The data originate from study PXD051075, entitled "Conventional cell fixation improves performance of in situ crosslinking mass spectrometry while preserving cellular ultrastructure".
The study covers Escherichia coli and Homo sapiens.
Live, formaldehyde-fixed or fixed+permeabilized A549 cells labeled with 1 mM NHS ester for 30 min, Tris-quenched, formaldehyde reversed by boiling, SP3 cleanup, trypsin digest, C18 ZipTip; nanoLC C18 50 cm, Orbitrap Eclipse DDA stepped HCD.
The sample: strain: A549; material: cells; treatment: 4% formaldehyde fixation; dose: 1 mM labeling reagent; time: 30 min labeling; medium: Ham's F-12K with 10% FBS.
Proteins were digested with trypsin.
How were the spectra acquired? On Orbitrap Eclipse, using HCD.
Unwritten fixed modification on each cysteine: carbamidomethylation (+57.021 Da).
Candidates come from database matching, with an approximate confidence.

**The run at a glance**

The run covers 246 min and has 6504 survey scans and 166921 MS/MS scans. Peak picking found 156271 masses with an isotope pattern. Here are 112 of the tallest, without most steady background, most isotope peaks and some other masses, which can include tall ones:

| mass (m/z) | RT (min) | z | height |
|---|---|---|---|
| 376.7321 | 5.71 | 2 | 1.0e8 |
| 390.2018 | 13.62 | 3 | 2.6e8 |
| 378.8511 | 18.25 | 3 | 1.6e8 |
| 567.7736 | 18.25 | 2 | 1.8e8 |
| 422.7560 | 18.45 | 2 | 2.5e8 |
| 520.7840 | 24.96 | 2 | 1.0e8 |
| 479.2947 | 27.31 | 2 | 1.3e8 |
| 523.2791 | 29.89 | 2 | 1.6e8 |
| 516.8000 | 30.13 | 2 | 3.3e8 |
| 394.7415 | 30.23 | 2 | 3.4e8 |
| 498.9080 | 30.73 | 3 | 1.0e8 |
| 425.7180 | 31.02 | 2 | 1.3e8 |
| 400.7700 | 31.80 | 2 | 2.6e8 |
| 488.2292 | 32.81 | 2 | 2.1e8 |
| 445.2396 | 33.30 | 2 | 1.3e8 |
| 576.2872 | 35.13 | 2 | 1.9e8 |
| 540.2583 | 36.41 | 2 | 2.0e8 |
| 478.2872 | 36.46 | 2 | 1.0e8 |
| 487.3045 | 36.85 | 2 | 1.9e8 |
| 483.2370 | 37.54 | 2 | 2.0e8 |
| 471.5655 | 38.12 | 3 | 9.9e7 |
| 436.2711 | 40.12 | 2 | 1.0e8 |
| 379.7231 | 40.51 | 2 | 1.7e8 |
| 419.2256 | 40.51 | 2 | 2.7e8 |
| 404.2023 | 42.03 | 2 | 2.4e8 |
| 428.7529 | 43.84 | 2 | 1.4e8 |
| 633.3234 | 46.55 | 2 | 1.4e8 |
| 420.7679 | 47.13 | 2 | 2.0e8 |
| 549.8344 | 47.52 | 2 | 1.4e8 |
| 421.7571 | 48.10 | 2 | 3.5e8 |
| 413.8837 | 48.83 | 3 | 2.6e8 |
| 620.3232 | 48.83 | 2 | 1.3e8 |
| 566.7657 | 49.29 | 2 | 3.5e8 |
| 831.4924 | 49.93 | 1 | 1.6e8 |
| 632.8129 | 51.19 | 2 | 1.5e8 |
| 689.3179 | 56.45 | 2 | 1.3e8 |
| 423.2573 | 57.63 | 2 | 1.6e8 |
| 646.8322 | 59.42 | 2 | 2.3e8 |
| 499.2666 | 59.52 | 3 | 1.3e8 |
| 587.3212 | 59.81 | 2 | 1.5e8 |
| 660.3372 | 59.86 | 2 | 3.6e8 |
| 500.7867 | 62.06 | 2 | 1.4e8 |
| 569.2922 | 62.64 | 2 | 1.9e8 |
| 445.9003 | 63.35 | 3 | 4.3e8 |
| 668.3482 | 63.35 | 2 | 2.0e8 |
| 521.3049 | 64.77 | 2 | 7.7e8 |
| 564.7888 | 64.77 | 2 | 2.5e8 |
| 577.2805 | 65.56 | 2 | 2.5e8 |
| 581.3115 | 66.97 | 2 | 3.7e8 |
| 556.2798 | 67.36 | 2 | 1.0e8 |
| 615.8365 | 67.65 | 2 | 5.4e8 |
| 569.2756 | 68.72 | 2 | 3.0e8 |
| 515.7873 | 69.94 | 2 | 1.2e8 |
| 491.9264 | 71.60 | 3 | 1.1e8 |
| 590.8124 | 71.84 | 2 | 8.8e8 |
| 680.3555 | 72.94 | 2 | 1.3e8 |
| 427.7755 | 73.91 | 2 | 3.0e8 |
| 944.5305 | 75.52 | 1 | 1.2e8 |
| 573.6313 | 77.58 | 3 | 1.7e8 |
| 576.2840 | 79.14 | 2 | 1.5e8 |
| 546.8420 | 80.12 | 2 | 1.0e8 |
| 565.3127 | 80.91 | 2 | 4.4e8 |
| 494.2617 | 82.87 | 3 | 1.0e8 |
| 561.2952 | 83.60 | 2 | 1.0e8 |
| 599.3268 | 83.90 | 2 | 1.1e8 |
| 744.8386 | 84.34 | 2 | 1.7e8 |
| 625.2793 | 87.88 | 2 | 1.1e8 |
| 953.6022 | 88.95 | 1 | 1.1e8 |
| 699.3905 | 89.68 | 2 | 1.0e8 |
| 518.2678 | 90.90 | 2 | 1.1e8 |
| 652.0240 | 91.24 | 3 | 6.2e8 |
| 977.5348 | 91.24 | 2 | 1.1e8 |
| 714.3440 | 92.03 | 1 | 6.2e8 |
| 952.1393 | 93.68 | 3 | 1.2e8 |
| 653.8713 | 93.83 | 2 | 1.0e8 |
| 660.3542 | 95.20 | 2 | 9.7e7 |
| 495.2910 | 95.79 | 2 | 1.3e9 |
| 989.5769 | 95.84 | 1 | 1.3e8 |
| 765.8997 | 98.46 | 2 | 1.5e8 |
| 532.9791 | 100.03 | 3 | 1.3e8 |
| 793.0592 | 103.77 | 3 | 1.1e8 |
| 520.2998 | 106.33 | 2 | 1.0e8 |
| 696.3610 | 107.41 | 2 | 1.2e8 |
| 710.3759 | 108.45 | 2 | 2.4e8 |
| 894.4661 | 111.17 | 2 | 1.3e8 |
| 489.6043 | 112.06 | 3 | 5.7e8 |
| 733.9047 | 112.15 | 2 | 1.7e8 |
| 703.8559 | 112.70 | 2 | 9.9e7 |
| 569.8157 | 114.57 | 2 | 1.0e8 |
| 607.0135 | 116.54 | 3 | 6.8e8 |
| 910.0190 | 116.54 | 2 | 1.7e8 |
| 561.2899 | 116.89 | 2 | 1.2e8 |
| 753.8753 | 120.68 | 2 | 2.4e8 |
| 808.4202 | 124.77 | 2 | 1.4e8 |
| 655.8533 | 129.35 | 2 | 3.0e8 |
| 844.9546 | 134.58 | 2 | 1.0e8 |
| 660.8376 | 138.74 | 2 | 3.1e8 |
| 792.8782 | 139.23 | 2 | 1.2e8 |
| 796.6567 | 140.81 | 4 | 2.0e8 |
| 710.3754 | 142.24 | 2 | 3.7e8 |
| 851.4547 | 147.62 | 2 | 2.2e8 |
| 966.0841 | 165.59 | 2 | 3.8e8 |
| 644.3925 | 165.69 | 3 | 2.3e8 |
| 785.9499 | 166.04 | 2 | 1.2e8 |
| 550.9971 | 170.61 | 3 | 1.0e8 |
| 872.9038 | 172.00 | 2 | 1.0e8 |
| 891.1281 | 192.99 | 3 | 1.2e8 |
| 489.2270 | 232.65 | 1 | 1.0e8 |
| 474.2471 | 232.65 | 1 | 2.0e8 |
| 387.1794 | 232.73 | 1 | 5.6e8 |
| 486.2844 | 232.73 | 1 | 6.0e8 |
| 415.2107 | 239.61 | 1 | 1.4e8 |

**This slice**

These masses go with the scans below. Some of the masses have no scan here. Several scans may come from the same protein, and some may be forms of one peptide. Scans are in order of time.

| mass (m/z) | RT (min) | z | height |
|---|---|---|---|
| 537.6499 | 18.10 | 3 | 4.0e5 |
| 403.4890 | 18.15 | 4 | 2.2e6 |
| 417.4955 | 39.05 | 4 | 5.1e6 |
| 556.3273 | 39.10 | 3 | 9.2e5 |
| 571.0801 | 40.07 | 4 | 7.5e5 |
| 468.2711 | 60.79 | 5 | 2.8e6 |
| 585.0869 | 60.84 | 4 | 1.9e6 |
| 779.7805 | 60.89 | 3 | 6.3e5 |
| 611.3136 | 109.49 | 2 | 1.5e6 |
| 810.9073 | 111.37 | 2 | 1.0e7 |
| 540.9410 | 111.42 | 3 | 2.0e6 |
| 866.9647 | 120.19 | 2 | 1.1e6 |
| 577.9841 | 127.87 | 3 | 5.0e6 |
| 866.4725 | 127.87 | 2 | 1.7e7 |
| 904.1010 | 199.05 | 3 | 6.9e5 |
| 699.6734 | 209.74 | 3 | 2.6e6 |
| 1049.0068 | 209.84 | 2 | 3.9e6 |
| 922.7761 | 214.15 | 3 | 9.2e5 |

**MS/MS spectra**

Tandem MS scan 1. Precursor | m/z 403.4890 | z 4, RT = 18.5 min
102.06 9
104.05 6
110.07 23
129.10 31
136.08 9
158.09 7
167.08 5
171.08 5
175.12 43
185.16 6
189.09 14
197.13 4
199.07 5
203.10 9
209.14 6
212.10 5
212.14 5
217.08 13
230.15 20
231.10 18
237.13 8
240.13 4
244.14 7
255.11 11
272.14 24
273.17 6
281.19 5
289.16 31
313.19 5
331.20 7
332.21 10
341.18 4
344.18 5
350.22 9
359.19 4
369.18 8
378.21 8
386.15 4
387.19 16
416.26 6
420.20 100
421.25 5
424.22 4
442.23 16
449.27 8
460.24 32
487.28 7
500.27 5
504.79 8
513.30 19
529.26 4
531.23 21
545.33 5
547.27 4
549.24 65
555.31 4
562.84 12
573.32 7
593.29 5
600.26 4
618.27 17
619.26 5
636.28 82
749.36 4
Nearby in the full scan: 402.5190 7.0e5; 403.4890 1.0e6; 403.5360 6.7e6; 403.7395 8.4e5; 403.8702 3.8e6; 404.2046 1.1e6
Candidate peptides:
#1 HVLHVQLNRPNKR (99%)
Protein: Delta(3,5)-Delta(2,4)-dienoyl-CoA isomerase, mitochondrial (ECH1, Q13011)
Peak labels: y1 = 175.12, y7(2+) = 449.27, y8(2+) = 513.30, y9(2+) = 562.84, y10(3+) = 421.25, b2 = 237.13, b3 = 350.22, b4 = 487.28, b4(2+) = 244.14, y1-NH3 = 158.09, y8-NH3(2+) = 504.79, b3-H2O = 332.21, a2 = 209.14, immonium H = 110.07
Further peaks fit a co-eluting peptide: TKTEISEMNR, 3+, precursor 403.54. Ions: b2 = 230.15, y2 = 289.16, b3 = 331.20, y3 = 420.20, b4 = 460.24, y4 = 549.24, b5 = 573.32, y5 = 636.28, y6 = 749.36

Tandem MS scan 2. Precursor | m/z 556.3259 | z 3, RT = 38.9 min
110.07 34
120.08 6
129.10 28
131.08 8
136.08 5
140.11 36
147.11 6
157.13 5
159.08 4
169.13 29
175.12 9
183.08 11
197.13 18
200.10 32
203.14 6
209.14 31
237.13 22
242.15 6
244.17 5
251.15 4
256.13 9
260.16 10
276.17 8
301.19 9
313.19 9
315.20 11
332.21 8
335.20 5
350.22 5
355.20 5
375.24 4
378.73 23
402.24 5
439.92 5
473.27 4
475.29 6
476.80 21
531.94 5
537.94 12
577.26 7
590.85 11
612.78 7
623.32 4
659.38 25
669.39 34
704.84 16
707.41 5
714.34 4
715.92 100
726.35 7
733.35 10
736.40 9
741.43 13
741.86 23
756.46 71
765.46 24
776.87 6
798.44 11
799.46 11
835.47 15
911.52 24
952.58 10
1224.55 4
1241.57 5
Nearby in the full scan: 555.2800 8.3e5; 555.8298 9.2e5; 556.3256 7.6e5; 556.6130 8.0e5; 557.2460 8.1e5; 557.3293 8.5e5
Candidate peptides:
#1 HVLHVQLNRPNK[Propionyl]R (35%)
Protein: Delta(3,5)-Delta(2,4)-dienoyl-CoA isomerase, mitochondrial (ECH1, Q13011), if the peptide is right
Peak labels: y1 = 175.12, y9(2+) = 590.85, y10(2+) = 659.38, y10(3+) = 439.92, y11(2+) = 715.92, y12(2+) = 765.46, b2 = 237.13, b3 = 350.22, y11-NH3(2+) = 707.41, b3-H2O = 332.21, a2 = 209.14, immonium H = 110.07

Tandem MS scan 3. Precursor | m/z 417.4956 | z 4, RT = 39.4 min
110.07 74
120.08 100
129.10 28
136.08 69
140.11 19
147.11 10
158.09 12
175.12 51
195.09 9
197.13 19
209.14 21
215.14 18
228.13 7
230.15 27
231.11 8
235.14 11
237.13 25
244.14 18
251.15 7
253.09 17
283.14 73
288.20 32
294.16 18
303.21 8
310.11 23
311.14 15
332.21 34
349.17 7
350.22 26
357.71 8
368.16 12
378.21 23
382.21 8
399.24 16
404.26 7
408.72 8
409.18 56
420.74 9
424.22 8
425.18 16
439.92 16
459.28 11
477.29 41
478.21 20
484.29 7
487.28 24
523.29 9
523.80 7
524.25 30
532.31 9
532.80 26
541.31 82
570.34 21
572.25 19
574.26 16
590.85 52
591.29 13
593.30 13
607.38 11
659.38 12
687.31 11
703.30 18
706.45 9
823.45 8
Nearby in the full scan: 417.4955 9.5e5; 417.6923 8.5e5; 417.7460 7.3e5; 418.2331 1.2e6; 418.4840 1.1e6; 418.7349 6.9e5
Against scan 1, this peptide measures about 56.03 Da heavier. The peaks in common include scan 1's b2, b3, b4, b4(2+) and y1. Moved by the same mass, divided by the ion's charge: scan 1's y7(2+) to 477.29, y8(2+) to 541.31, y9(2+) to 590.85, y10(3+) to 439.92.
Candidate peptides:
#1 HVLHVQLNRPNK[Propionyl]R (80%)
Protein: Delta(3,5)-Delta(2,4)-dienoyl-CoA isomerase, mitochondrial (ECH1, Q13011), if the peptide is right
Peak labels: y1 = 175.12, y4 = 570.34, y6(2+) = 420.74, y7(2+) = 477.29, y8(2+) = 541.31, y9(2+) = 590.85, y10(2+) = 659.38, y10(3+) = 439.92, b2 = 237.13, b3 = 350.22, b4 = 487.28, b4(2+) = 244.14, b6(2+) = 357.71, y1-NH3 = 158.09, y6-NH3 = 823.45, y8-NH3(2+) = 532.80, b3-H2O = 332.21, a2 = 209.14, a4 = 459.28, immonium H = 110.07

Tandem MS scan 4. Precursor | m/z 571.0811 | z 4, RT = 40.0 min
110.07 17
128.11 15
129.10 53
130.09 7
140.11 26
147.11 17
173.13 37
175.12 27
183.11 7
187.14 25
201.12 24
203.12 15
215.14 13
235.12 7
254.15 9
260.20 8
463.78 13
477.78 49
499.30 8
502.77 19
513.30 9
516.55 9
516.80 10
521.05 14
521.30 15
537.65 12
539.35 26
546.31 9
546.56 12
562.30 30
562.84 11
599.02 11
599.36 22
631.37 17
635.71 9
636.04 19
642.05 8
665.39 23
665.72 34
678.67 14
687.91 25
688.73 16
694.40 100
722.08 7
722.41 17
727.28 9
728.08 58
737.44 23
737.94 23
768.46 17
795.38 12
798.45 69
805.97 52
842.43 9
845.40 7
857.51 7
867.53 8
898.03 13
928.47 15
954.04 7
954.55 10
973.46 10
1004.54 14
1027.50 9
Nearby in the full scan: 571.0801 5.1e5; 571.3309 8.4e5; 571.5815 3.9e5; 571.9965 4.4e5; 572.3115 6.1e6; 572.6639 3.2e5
Relative to scan 1, this peptide measures about 670.37 Da heavier. Recurring here: scan 1's y1, y8(2+) and y9(2+).
Candidate peptides:
#1 VTSAQK[Propionyl]HVLHVQLNRPNKR (90%)
Protein: Delta(3,5)-Delta(2,4)-dienoyl-CoA isomerase, mitochondrial (ECH1, Q13011)
Peak labels: y1 = 175.12, y8(2+) = 513.30, y9(2+) = 562.84, y10(2+) = 631.37, y11(2+) = 687.91, y12(2+) = 737.44, y13(2+) = 805.97, y13(3+) = 537.65, y14(2+) = 898.03, y14(3+) = 599.02, y16(3+) = 665.39, y16(4+) = 499.30, y17(3+) = 694.40, y17(4+) = 521.05, y18(3+) = 728.08, y18(4+) = 546.31, b2 = 201.12, b2-H2O = 183.11, a2 = 173.13, immonium H = 110.07, y17(4+) iso1 = 521.30, y18(4+) iso1 = 546.56, y14(3+) iso1 = 599.36, y16(3+) iso1 = 665.72, y12(2+) iso1 = 737.94

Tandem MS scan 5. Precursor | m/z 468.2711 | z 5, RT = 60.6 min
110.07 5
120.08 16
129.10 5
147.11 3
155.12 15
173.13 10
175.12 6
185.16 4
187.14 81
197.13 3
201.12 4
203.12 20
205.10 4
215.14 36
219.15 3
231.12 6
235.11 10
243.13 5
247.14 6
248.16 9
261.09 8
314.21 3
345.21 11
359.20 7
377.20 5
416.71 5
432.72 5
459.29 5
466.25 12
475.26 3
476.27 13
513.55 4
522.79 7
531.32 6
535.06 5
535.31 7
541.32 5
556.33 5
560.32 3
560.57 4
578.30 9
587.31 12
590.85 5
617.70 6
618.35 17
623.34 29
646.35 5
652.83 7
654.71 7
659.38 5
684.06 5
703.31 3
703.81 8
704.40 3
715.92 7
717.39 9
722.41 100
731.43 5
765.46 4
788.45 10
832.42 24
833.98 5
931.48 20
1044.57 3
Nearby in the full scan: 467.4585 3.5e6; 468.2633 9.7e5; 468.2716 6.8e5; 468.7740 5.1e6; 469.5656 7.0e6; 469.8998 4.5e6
Candidate peptides:
#1 VTSAQK[Propionyl]HVLHVQLNRPNK[Propionyl]R (40%)
Protein: Delta(3,5)-Delta(2,4)-dienoyl-CoA isomerase, mitochondrial (ECH1, Q13011), if the peptide is right
Peak labels: y1 = 175.12, y8(2+) = 541.32, y9(2+) = 590.85, y10(2+) = 659.38, y11(2+) = 715.92, y12(2+) = 765.46, y13(2+) = 833.98, y13(3+) = 556.33, y14(3+) = 617.70, y16(3+) = 684.06, b2 = 201.12, b4 = 359.20, a2 = 173.13, immonium H = 110.07

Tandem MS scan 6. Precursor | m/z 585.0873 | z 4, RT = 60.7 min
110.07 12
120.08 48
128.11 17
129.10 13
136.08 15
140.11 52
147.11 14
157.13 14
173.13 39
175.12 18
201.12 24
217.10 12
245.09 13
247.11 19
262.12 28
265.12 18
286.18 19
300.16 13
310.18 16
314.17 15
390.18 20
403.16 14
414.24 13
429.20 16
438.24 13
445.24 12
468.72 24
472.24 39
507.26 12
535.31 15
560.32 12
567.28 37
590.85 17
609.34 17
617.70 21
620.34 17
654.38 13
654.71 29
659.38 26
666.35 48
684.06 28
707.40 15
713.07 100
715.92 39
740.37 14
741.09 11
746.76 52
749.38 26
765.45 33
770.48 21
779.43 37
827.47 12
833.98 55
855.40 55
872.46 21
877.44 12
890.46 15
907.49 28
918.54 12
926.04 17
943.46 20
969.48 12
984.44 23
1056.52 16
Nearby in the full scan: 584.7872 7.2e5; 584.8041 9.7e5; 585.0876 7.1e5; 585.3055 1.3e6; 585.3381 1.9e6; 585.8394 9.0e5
Relative to scan 4, the neutral mass is about 56.02 Da heavier. Recurring here: that scan's b2 and y1. Shifted by that mass, divided by the ion's charge: that scan's y9(2+) to 590.85, y10(2+) to 659.38, y11(2+) to 715.92, y12(2+) to 765.45, y13(2+) to 833.98.
Candidate peptides:
#1 VTSAQK[Propionyl]HVLHVQLNRPNK[Propionyl]R (90%)
Protein: Delta(3,5)-Delta(2,4)-dienoyl-CoA isomerase, mitochondrial (ECH1, Q13011)
Peak labels: y1 = 175.12, y9(2+) = 590.85, y10(2+) = 659.38, y11(2+) = 715.92, y12(2+) = 765.45, y13(2+) = 833.98, y14(2+) = 926.04, y14(3+) = 617.70, y16(3+) = 684.06, y17(3+) = 713.07, y18(3+) = 746.76, y18(4+) = 560.32, b2 = 201.12, b11-NH3(2+) = 620.34, a2 = 173.13, immonium H = 110.07

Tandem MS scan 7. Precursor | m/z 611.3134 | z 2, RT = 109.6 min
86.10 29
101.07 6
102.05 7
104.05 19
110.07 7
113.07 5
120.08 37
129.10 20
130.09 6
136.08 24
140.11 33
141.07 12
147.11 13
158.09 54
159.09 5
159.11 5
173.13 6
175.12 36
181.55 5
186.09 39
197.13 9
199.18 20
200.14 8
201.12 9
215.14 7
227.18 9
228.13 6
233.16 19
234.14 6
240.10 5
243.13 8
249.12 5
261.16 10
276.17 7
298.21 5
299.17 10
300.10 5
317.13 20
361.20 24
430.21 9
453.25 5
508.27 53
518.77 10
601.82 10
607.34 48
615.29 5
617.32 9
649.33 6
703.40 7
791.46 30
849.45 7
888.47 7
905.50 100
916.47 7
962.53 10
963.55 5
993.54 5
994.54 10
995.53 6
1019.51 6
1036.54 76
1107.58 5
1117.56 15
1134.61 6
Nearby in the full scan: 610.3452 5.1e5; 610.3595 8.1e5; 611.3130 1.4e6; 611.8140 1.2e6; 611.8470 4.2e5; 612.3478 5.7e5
Candidate peptides:
#1 NAMNK[Propionyl]VFWR (90%)
Protein: Delta(3,5)-Delta(2,4)-dienoyl-CoA isomerase, mitochondrial (ECH1, Q13011)
Peak labels: y1 = 175.12, y2 = 361.20, y3 = 508.27, y4 = 607.34, y5 = 791.46, y6 = 905.50, y6(2+) = 453.25, y7 = 1036.54, y7(2+) = 518.77, y8 = 1107.58, b2 = 186.09, b3 = 317.13, b5 = 615.29, y6-NH3 = 888.47, y7-NH3 = 1019.51, b3-NH3 = 300.10, a2 = 158.09, NK[Propionyl] internal = 299.17, MNK[Propionyl] internal = 430.21, immonium M = 104.05, immonium F = 120.08, immonium W = 159.09

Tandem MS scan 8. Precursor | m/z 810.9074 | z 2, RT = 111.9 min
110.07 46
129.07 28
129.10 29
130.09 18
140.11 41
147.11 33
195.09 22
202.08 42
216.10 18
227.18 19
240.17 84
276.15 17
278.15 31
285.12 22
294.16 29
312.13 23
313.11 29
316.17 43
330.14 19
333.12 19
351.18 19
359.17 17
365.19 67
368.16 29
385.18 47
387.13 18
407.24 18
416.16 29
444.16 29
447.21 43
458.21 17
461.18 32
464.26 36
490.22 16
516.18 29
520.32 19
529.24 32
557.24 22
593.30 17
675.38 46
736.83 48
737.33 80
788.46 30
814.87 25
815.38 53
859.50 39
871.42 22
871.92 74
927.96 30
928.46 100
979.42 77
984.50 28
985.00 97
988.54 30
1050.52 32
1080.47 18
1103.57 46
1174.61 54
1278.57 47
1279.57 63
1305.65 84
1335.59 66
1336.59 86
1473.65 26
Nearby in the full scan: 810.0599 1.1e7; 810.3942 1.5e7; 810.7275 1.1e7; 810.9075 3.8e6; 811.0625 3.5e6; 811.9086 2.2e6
Candidate peptides:
#1 K[Propionyl]MMADEALGSGLVSR (90%)
Protein: Delta(3,5)-Delta(2,4)-dienoyl-CoA isomerase, mitochondrial (ECH1, Q13011)
Peak labels: y7 = 675.38, y8 = 788.46, y9 = 859.50, y10 = 988.54, y11 = 1103.57, y12 = 1174.61, y13 = 1305.65, b2 = 316.17, b3 = 447.21

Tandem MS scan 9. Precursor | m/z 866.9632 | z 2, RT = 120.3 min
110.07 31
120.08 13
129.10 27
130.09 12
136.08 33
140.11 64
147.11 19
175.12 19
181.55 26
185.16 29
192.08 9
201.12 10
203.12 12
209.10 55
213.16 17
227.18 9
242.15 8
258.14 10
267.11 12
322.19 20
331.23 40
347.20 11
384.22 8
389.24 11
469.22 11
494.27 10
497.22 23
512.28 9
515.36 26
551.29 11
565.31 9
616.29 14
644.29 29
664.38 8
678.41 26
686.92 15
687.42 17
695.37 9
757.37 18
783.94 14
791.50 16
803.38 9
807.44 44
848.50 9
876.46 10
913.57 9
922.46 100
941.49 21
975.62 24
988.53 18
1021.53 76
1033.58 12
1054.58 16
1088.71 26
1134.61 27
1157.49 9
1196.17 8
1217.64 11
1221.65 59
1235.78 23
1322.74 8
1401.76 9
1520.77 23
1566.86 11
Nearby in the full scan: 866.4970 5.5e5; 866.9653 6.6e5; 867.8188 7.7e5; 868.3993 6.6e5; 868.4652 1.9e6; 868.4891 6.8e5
Candidate peptides:
#1 VIGNQSLVN[Deamidated]ELAFTAR (99%)
Protein: Delta(3,5)-Delta(2,4)-dienoyl-CoA isomerase, mitochondrial (ECH1, Q13011)
Peak labels: y1 = 175.12, y3 = 347.20, y4 = 494.27, y5 = 565.31, y7 = 807.44, y8 = 922.46, y9 = 1021.53, y10 = 1134.61, y11 = 1221.65, y14 = 1520.77, b2 = 213.16, b4 = 384.22, b5 = 512.28, b7-NH3 = 695.37, a2 = 185.16, immonium F = 120.08

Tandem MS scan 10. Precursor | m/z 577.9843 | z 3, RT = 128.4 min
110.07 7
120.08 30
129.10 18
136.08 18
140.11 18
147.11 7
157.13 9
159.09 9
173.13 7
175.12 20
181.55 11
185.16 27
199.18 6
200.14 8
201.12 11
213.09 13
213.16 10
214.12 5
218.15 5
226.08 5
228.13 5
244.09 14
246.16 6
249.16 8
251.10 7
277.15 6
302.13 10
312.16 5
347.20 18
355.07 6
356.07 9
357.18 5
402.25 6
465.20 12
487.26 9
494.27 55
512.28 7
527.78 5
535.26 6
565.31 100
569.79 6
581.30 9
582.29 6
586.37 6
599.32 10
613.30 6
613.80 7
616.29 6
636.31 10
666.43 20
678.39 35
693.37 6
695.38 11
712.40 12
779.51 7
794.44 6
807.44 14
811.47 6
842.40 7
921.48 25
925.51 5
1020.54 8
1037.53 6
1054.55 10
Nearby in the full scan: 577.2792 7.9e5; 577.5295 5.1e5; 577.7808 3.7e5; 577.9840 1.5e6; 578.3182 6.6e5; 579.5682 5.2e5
Against scan 9, the neutral mass is about 0.98 Da lighter. Shared peaks include scan 9's b2, b5, y1, y3, y4, y5 and y7. Shifted by that mass: scan 9's y8 to 921.48, y9 to 1020.54.
Candidate peptides:
#1 VIGNQSLVNELAFTAR (99%)
Protein: Delta(3,5)-Delta(2,4)-dienoyl-CoA isomerase, mitochondrial (ECH1, Q13011)
Peak labels: y1 = 175.12, y2 = 246.16, y3 = 347.20, y4 = 494.27, y5 = 565.31, y6 = 678.39, y7 = 807.44, y8 = 921.48, y9 = 1020.54, b2 = 213.16, b5 = 512.28, b6 = 599.32, b7 = 712.40, b8 = 811.47, b9 = 925.51, b10 = 1054.55, b6-H2O = 581.30, b6-NH3 = 582.29, b7-NH3 = 695.38, b8-NH3 = 794.44, b10-NH3 = 1037.53, a2 = 185.16, SL-CO internal = 173.13, SL internal = 201.12, VN internal = 214.12, NE-H2O internal = 226.08, NE internal = 244.09, NEL internal = 357.18, immonium F = 120.08

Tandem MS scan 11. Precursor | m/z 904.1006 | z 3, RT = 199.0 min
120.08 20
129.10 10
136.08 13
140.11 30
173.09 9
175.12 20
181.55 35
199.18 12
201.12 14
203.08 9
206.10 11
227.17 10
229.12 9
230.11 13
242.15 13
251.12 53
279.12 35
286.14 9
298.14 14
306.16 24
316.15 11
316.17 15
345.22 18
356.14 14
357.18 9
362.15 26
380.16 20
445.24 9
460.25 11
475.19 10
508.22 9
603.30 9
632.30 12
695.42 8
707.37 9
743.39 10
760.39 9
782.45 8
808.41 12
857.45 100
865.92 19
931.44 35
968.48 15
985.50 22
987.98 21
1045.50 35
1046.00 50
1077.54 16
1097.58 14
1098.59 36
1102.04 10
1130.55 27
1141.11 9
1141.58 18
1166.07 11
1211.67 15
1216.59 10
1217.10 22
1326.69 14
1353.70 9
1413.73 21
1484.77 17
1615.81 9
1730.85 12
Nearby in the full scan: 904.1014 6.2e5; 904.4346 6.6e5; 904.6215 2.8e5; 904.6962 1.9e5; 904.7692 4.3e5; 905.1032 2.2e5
Candidate peptides:
#1 MFTAGIDLMDMASDILQPKGDDVAR (99%)
Protein: Delta(3,5)-Delta(2,4)-dienoyl-CoA isomerase, mitochondrial (ECH1, Q13011)
Peak labels: y1 = 175.12, y3 = 345.22, y4 = 460.25, y6 = 632.30, y7 = 760.39, y8 = 857.45, y9 = 985.50, y10 = 1098.59, y11 = 1211.67, y12 = 1326.69, y13 = 1413.73, y13(2+) = 707.37, y14 = 1484.77, y15 = 1615.81, y15(2+) = 808.41, y16(2+) = 865.92, y17(2+) = 931.44, y18(2+) = 987.98, y19(2+) = 1045.50, y20(2+) = 1102.04, y21(2+) = 1130.55, y22(2+) = 1166.07, y23(2+) = 1216.59, b2 = 279.12, b3 = 380.16, b5 = 508.22, y9-NH3 = 968.48, b3-H2O = 362.15, b6-H2O = 603.30, a2 = 251.12, TA internal = 173.09, IL-CO internal = 199.18, ID-CO internal = 201.12, MA internal = 203.08, IL internal = 227.17, ID internal = 229.12, TAG internal = 230.11, LQ internal = 242.15, GID internal = 286.14, SDI-H2O internal = 298.14, SDI internal = 316.15, AGID internal = 357.18, DLMD internal = 475.19, immonium F = 120.08, y19(2+) iso1 = 1046.00, y23(2+) iso1 = 1217.10

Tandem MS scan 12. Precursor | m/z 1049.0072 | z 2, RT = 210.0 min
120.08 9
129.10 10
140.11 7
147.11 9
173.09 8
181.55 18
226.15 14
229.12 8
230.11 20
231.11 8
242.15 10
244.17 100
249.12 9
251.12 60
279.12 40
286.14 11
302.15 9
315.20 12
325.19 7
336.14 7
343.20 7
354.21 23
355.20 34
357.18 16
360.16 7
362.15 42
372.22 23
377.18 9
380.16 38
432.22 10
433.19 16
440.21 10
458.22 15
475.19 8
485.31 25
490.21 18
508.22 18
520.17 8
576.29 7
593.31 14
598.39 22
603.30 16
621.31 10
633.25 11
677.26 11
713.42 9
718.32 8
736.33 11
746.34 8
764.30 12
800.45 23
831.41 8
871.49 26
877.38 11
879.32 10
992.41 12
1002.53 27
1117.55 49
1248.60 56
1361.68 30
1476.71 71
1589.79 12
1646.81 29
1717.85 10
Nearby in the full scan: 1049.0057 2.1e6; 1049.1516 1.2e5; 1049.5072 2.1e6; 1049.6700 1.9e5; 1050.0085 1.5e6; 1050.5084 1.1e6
Against scan 11, the neutral mass is about 613.28 Da lighter. Shared peaks include scan 11's b2, b3 and b5. Moved by the same mass: that scan's y7 to 147.11 (y1 here), y8 to 244.17 (y2 here), y9 to 372.22 (y3 here), y10 to 485.31 (y4 here), y11 to 598.39 (y5 here).
Candidate peptides:
#1 MFTAGIDLMDMASDILQPK (99%)
Protein: Delta(3,5)-Delta(2,4)-dienoyl-CoA isomerase, mitochondrial (ECH1, Q13011)
Peak labels: y1 = 147.11, y2 = 244.17, y3 = 372.22, y4 = 485.31, y5 = 598.39, y6 = 713.42, y7 = 800.45, y8 = 871.49, y9 = 1002.53, y10 = 1117.55, y11 = 1248.60, y12 = 1361.68, y13 = 1476.71, y14 = 1589.79, y15 = 1646.81, y16 = 1717.85, b2 = 279.12, b3 = 380.16, b5 = 508.22, b6 = 621.31, b7 = 736.33, y1-H2O = 129.10, y2-H2O = 226.15, y3-H2O = 354.21, y3-NH3 = 355.20, b3-H2O = 362.15, b4-H2O = 433.19, b5-H2O = 490.21, b6-H2O = 603.30, b7-H2O = 718.32, b8-H2O = 831.41, a2 = 251.12, a6 = 593.31, TA internal = 173.09, ID internal = 229.12, TAG internal = 230.11, FT-H2O internal = 231.11, LQ internal = 242.15, FT internal = 249.12, GID internal = 286.14, TAGI internal = 343.20, AGID internal = 357.18, DLM internal = 360.16, FTAG internal = 377.18, DLMD internal = 475.19, immonium F = 120.08

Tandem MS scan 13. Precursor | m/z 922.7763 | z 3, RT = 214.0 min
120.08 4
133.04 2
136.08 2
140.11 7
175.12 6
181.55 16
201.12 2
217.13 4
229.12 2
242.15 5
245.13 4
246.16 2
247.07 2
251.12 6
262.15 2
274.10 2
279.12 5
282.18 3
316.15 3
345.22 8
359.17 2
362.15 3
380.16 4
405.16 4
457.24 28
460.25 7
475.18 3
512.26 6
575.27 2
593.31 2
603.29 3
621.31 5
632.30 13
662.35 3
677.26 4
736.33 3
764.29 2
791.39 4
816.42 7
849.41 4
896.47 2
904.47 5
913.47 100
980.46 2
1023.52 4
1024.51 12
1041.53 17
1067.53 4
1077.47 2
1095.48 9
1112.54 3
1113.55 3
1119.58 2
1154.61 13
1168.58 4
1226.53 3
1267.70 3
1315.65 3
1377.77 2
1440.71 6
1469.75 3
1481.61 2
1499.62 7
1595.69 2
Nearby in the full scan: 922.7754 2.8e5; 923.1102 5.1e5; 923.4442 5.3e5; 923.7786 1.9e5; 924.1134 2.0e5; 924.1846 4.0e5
Against scan 11, this peptide measures about 56.03 Da heavier. Recurring here: scan 11's b2, b3, y1, y3, y4 and y6. Shifted by that mass: that scan's y7 to 816.42, y8 to 913.47, y9 to 1041.53, y10 to 1154.61, y11 to 1267.70.
Candidate peptides:
#1 MFTAGIDLMDMASDILQPK[Propionyl]GDDVAR (90%)
Protein: Delta(3,5)-Delta(2,4)-dienoyl-CoA isomerase, mitochondrial (ECH1, Q13011)
Peak labels: y1 = 175.12, y2 = 246.16, y3 = 345.22, y4 = 460.25, y5 = 575.27, y6 = 632.30, y7 = 816.42, y8 = 913.47, y8(2+) = 457.24, y9 = 1041.53, y10 = 1154.61, y11 = 1267.70, y13 = 1469.75, b2 = 279.12, b3 = 380.16, b6 = 621.31, b7 = 736.33, b8 = 849.41, b9 = 980.46, b10 = 1095.48, b11 = 1226.53, b14 = 1499.62, y9-H2O = 1023.52, y9-NH3 = 1024.51, y9-H2O(2+) = 512.26, b3-H2O = 362.15, b6-H2O = 603.29, b10-H2O = 1077.47, b14-H2O = 1481.61, a2 = 251.12, a6 = 593.31, ID-CO internal = 201.12, ID internal = 229.12, LQ internal = 242.15, MD internal = 247.07, ASD internal = 274.10, PK[Propionyl] internal = 282.18, SDI internal = 316.15, DLMD internal = 475.18, immonium F = 120.08

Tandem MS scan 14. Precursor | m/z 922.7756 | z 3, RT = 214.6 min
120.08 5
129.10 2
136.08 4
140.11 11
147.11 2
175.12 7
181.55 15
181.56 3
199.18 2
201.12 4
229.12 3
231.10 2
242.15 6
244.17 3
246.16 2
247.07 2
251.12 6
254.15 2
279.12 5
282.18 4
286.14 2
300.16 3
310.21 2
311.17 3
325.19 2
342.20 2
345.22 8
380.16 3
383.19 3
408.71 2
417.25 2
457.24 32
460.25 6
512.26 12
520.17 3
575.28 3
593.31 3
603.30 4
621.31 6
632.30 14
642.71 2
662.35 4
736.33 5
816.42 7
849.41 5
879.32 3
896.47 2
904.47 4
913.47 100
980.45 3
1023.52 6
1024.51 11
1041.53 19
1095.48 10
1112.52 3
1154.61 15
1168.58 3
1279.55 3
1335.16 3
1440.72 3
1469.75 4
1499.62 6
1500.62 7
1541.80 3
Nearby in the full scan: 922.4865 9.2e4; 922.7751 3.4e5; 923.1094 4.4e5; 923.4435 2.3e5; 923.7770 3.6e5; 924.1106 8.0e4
The same precursor as scan 13. Recurring here: that scan's y5, y6, y7, y8, y8(2+), y9, y10 and y13.
Candidate peptides:
#1 MFTAGIDLMDMASDILQPK[Propionyl]GDDVAR (90%)
Protein: Delta(3,5)-Delta(2,4)-dienoyl-CoA isomerase, mitochondrial (ECH1, Q13011)
Peak labels: y1 = 175.12, y2 = 246.16, y3 = 345.22, y4 = 460.25, y5 = 575.28, y6 = 632.30, y7 = 816.42, y7(2+) = 408.71, y8 = 913.47, y8(2+) = 457.24, y9 = 1041.53, y10 = 1154.61, y13 = 1469.75, b2 = 279.12, b3 = 380.16, b6 = 621.31, b7 = 736.33, b8 = 849.41, b9 = 980.45, b10 = 1095.48, b14 = 1499.62, y9-H2O = 1023.52, y9-NH3 = 1024.51, y9-H2O(2+) = 512.26, b6-H2O = 603.30, b12-H2O = 1279.55, a2 = 251.12, a6 = 593.31, ID-CO internal = 201.12, ID internal = 229.12, LQ internal = 242.15, MD internal = 247.07, PK[Propionyl] internal = 282.18, GID internal = 286.14, IDL internal = 342.20, immonium F = 120.08, b14 iso1 = 1500.62

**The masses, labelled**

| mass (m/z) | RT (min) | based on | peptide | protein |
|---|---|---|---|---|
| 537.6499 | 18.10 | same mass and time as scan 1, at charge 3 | HVLHVQLNRPNKR | ECH1 |
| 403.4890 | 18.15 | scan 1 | HVLHVQLNRPNKR | ECH1 |
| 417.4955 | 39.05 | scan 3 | HVLHVQLNRPNK[Propionyl]R (uncertain) | ECH1, if the peptide is right |
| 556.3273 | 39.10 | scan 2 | HVLHVQLNRPNK[Propionyl]R (only a guess) | ECH1, if the peptide is right |
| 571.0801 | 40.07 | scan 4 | VTSAQK[Propionyl]HVLHVQLNRPNKR | ECH1 |
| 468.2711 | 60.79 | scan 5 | VTSAQK[Propionyl]HVLHVQLNRPNK[Propionyl]R (only a guess) | ECH1, if the peptide is right |
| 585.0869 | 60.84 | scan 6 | VTSAQK[Propionyl]HVLHVQLNRPNK[Propionyl]R | ECH1 |
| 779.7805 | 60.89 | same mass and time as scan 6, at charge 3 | VTSAQK[Propionyl]HVLHVQLNRPNK[Propionyl]R | ECH1 |
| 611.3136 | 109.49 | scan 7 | NAMNK[Propionyl]VFWR | ECH1 |
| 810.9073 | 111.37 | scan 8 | K[Propionyl]MMADEALGSGLVSR | ECH1 |
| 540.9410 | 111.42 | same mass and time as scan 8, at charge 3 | K[Propionyl]MMADEALGSGLVSR | ECH1 |
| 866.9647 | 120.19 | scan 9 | VIGNQSLVN[Deamidated]ELAFTAR | ECH1 |
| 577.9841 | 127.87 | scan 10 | VIGNQSLVNELAFTAR | ECH1 |
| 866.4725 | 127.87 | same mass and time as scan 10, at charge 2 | VIGNQSLVNELAFTAR | ECH1 |
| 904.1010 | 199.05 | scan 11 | MFTAGIDLMDMASDILQPKGDDVAR | ECH1 |
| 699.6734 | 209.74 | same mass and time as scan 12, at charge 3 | MFTAGIDLMDMASDILQPK | ECH1 |
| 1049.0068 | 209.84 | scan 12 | MFTAGIDLMDMASDILQPK | ECH1 |
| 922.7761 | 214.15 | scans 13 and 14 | MFTAGIDLMDMASDILQPK[Propionyl]GDDVAR | ECH1 |

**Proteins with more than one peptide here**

- Scans 1, 4, 6, 7, 8, 9, 10, 11, 12, 13 and 14: 7 peptides of Delta(3,5)-Delta(2,4)-dienoyl-CoA isomerase, mitochondrial (ECH1, Q13011). These scans cover residues 60-87, 113-137 and 215-245 of its 328 residues. Scans 2, 3 and 5 may belong here too.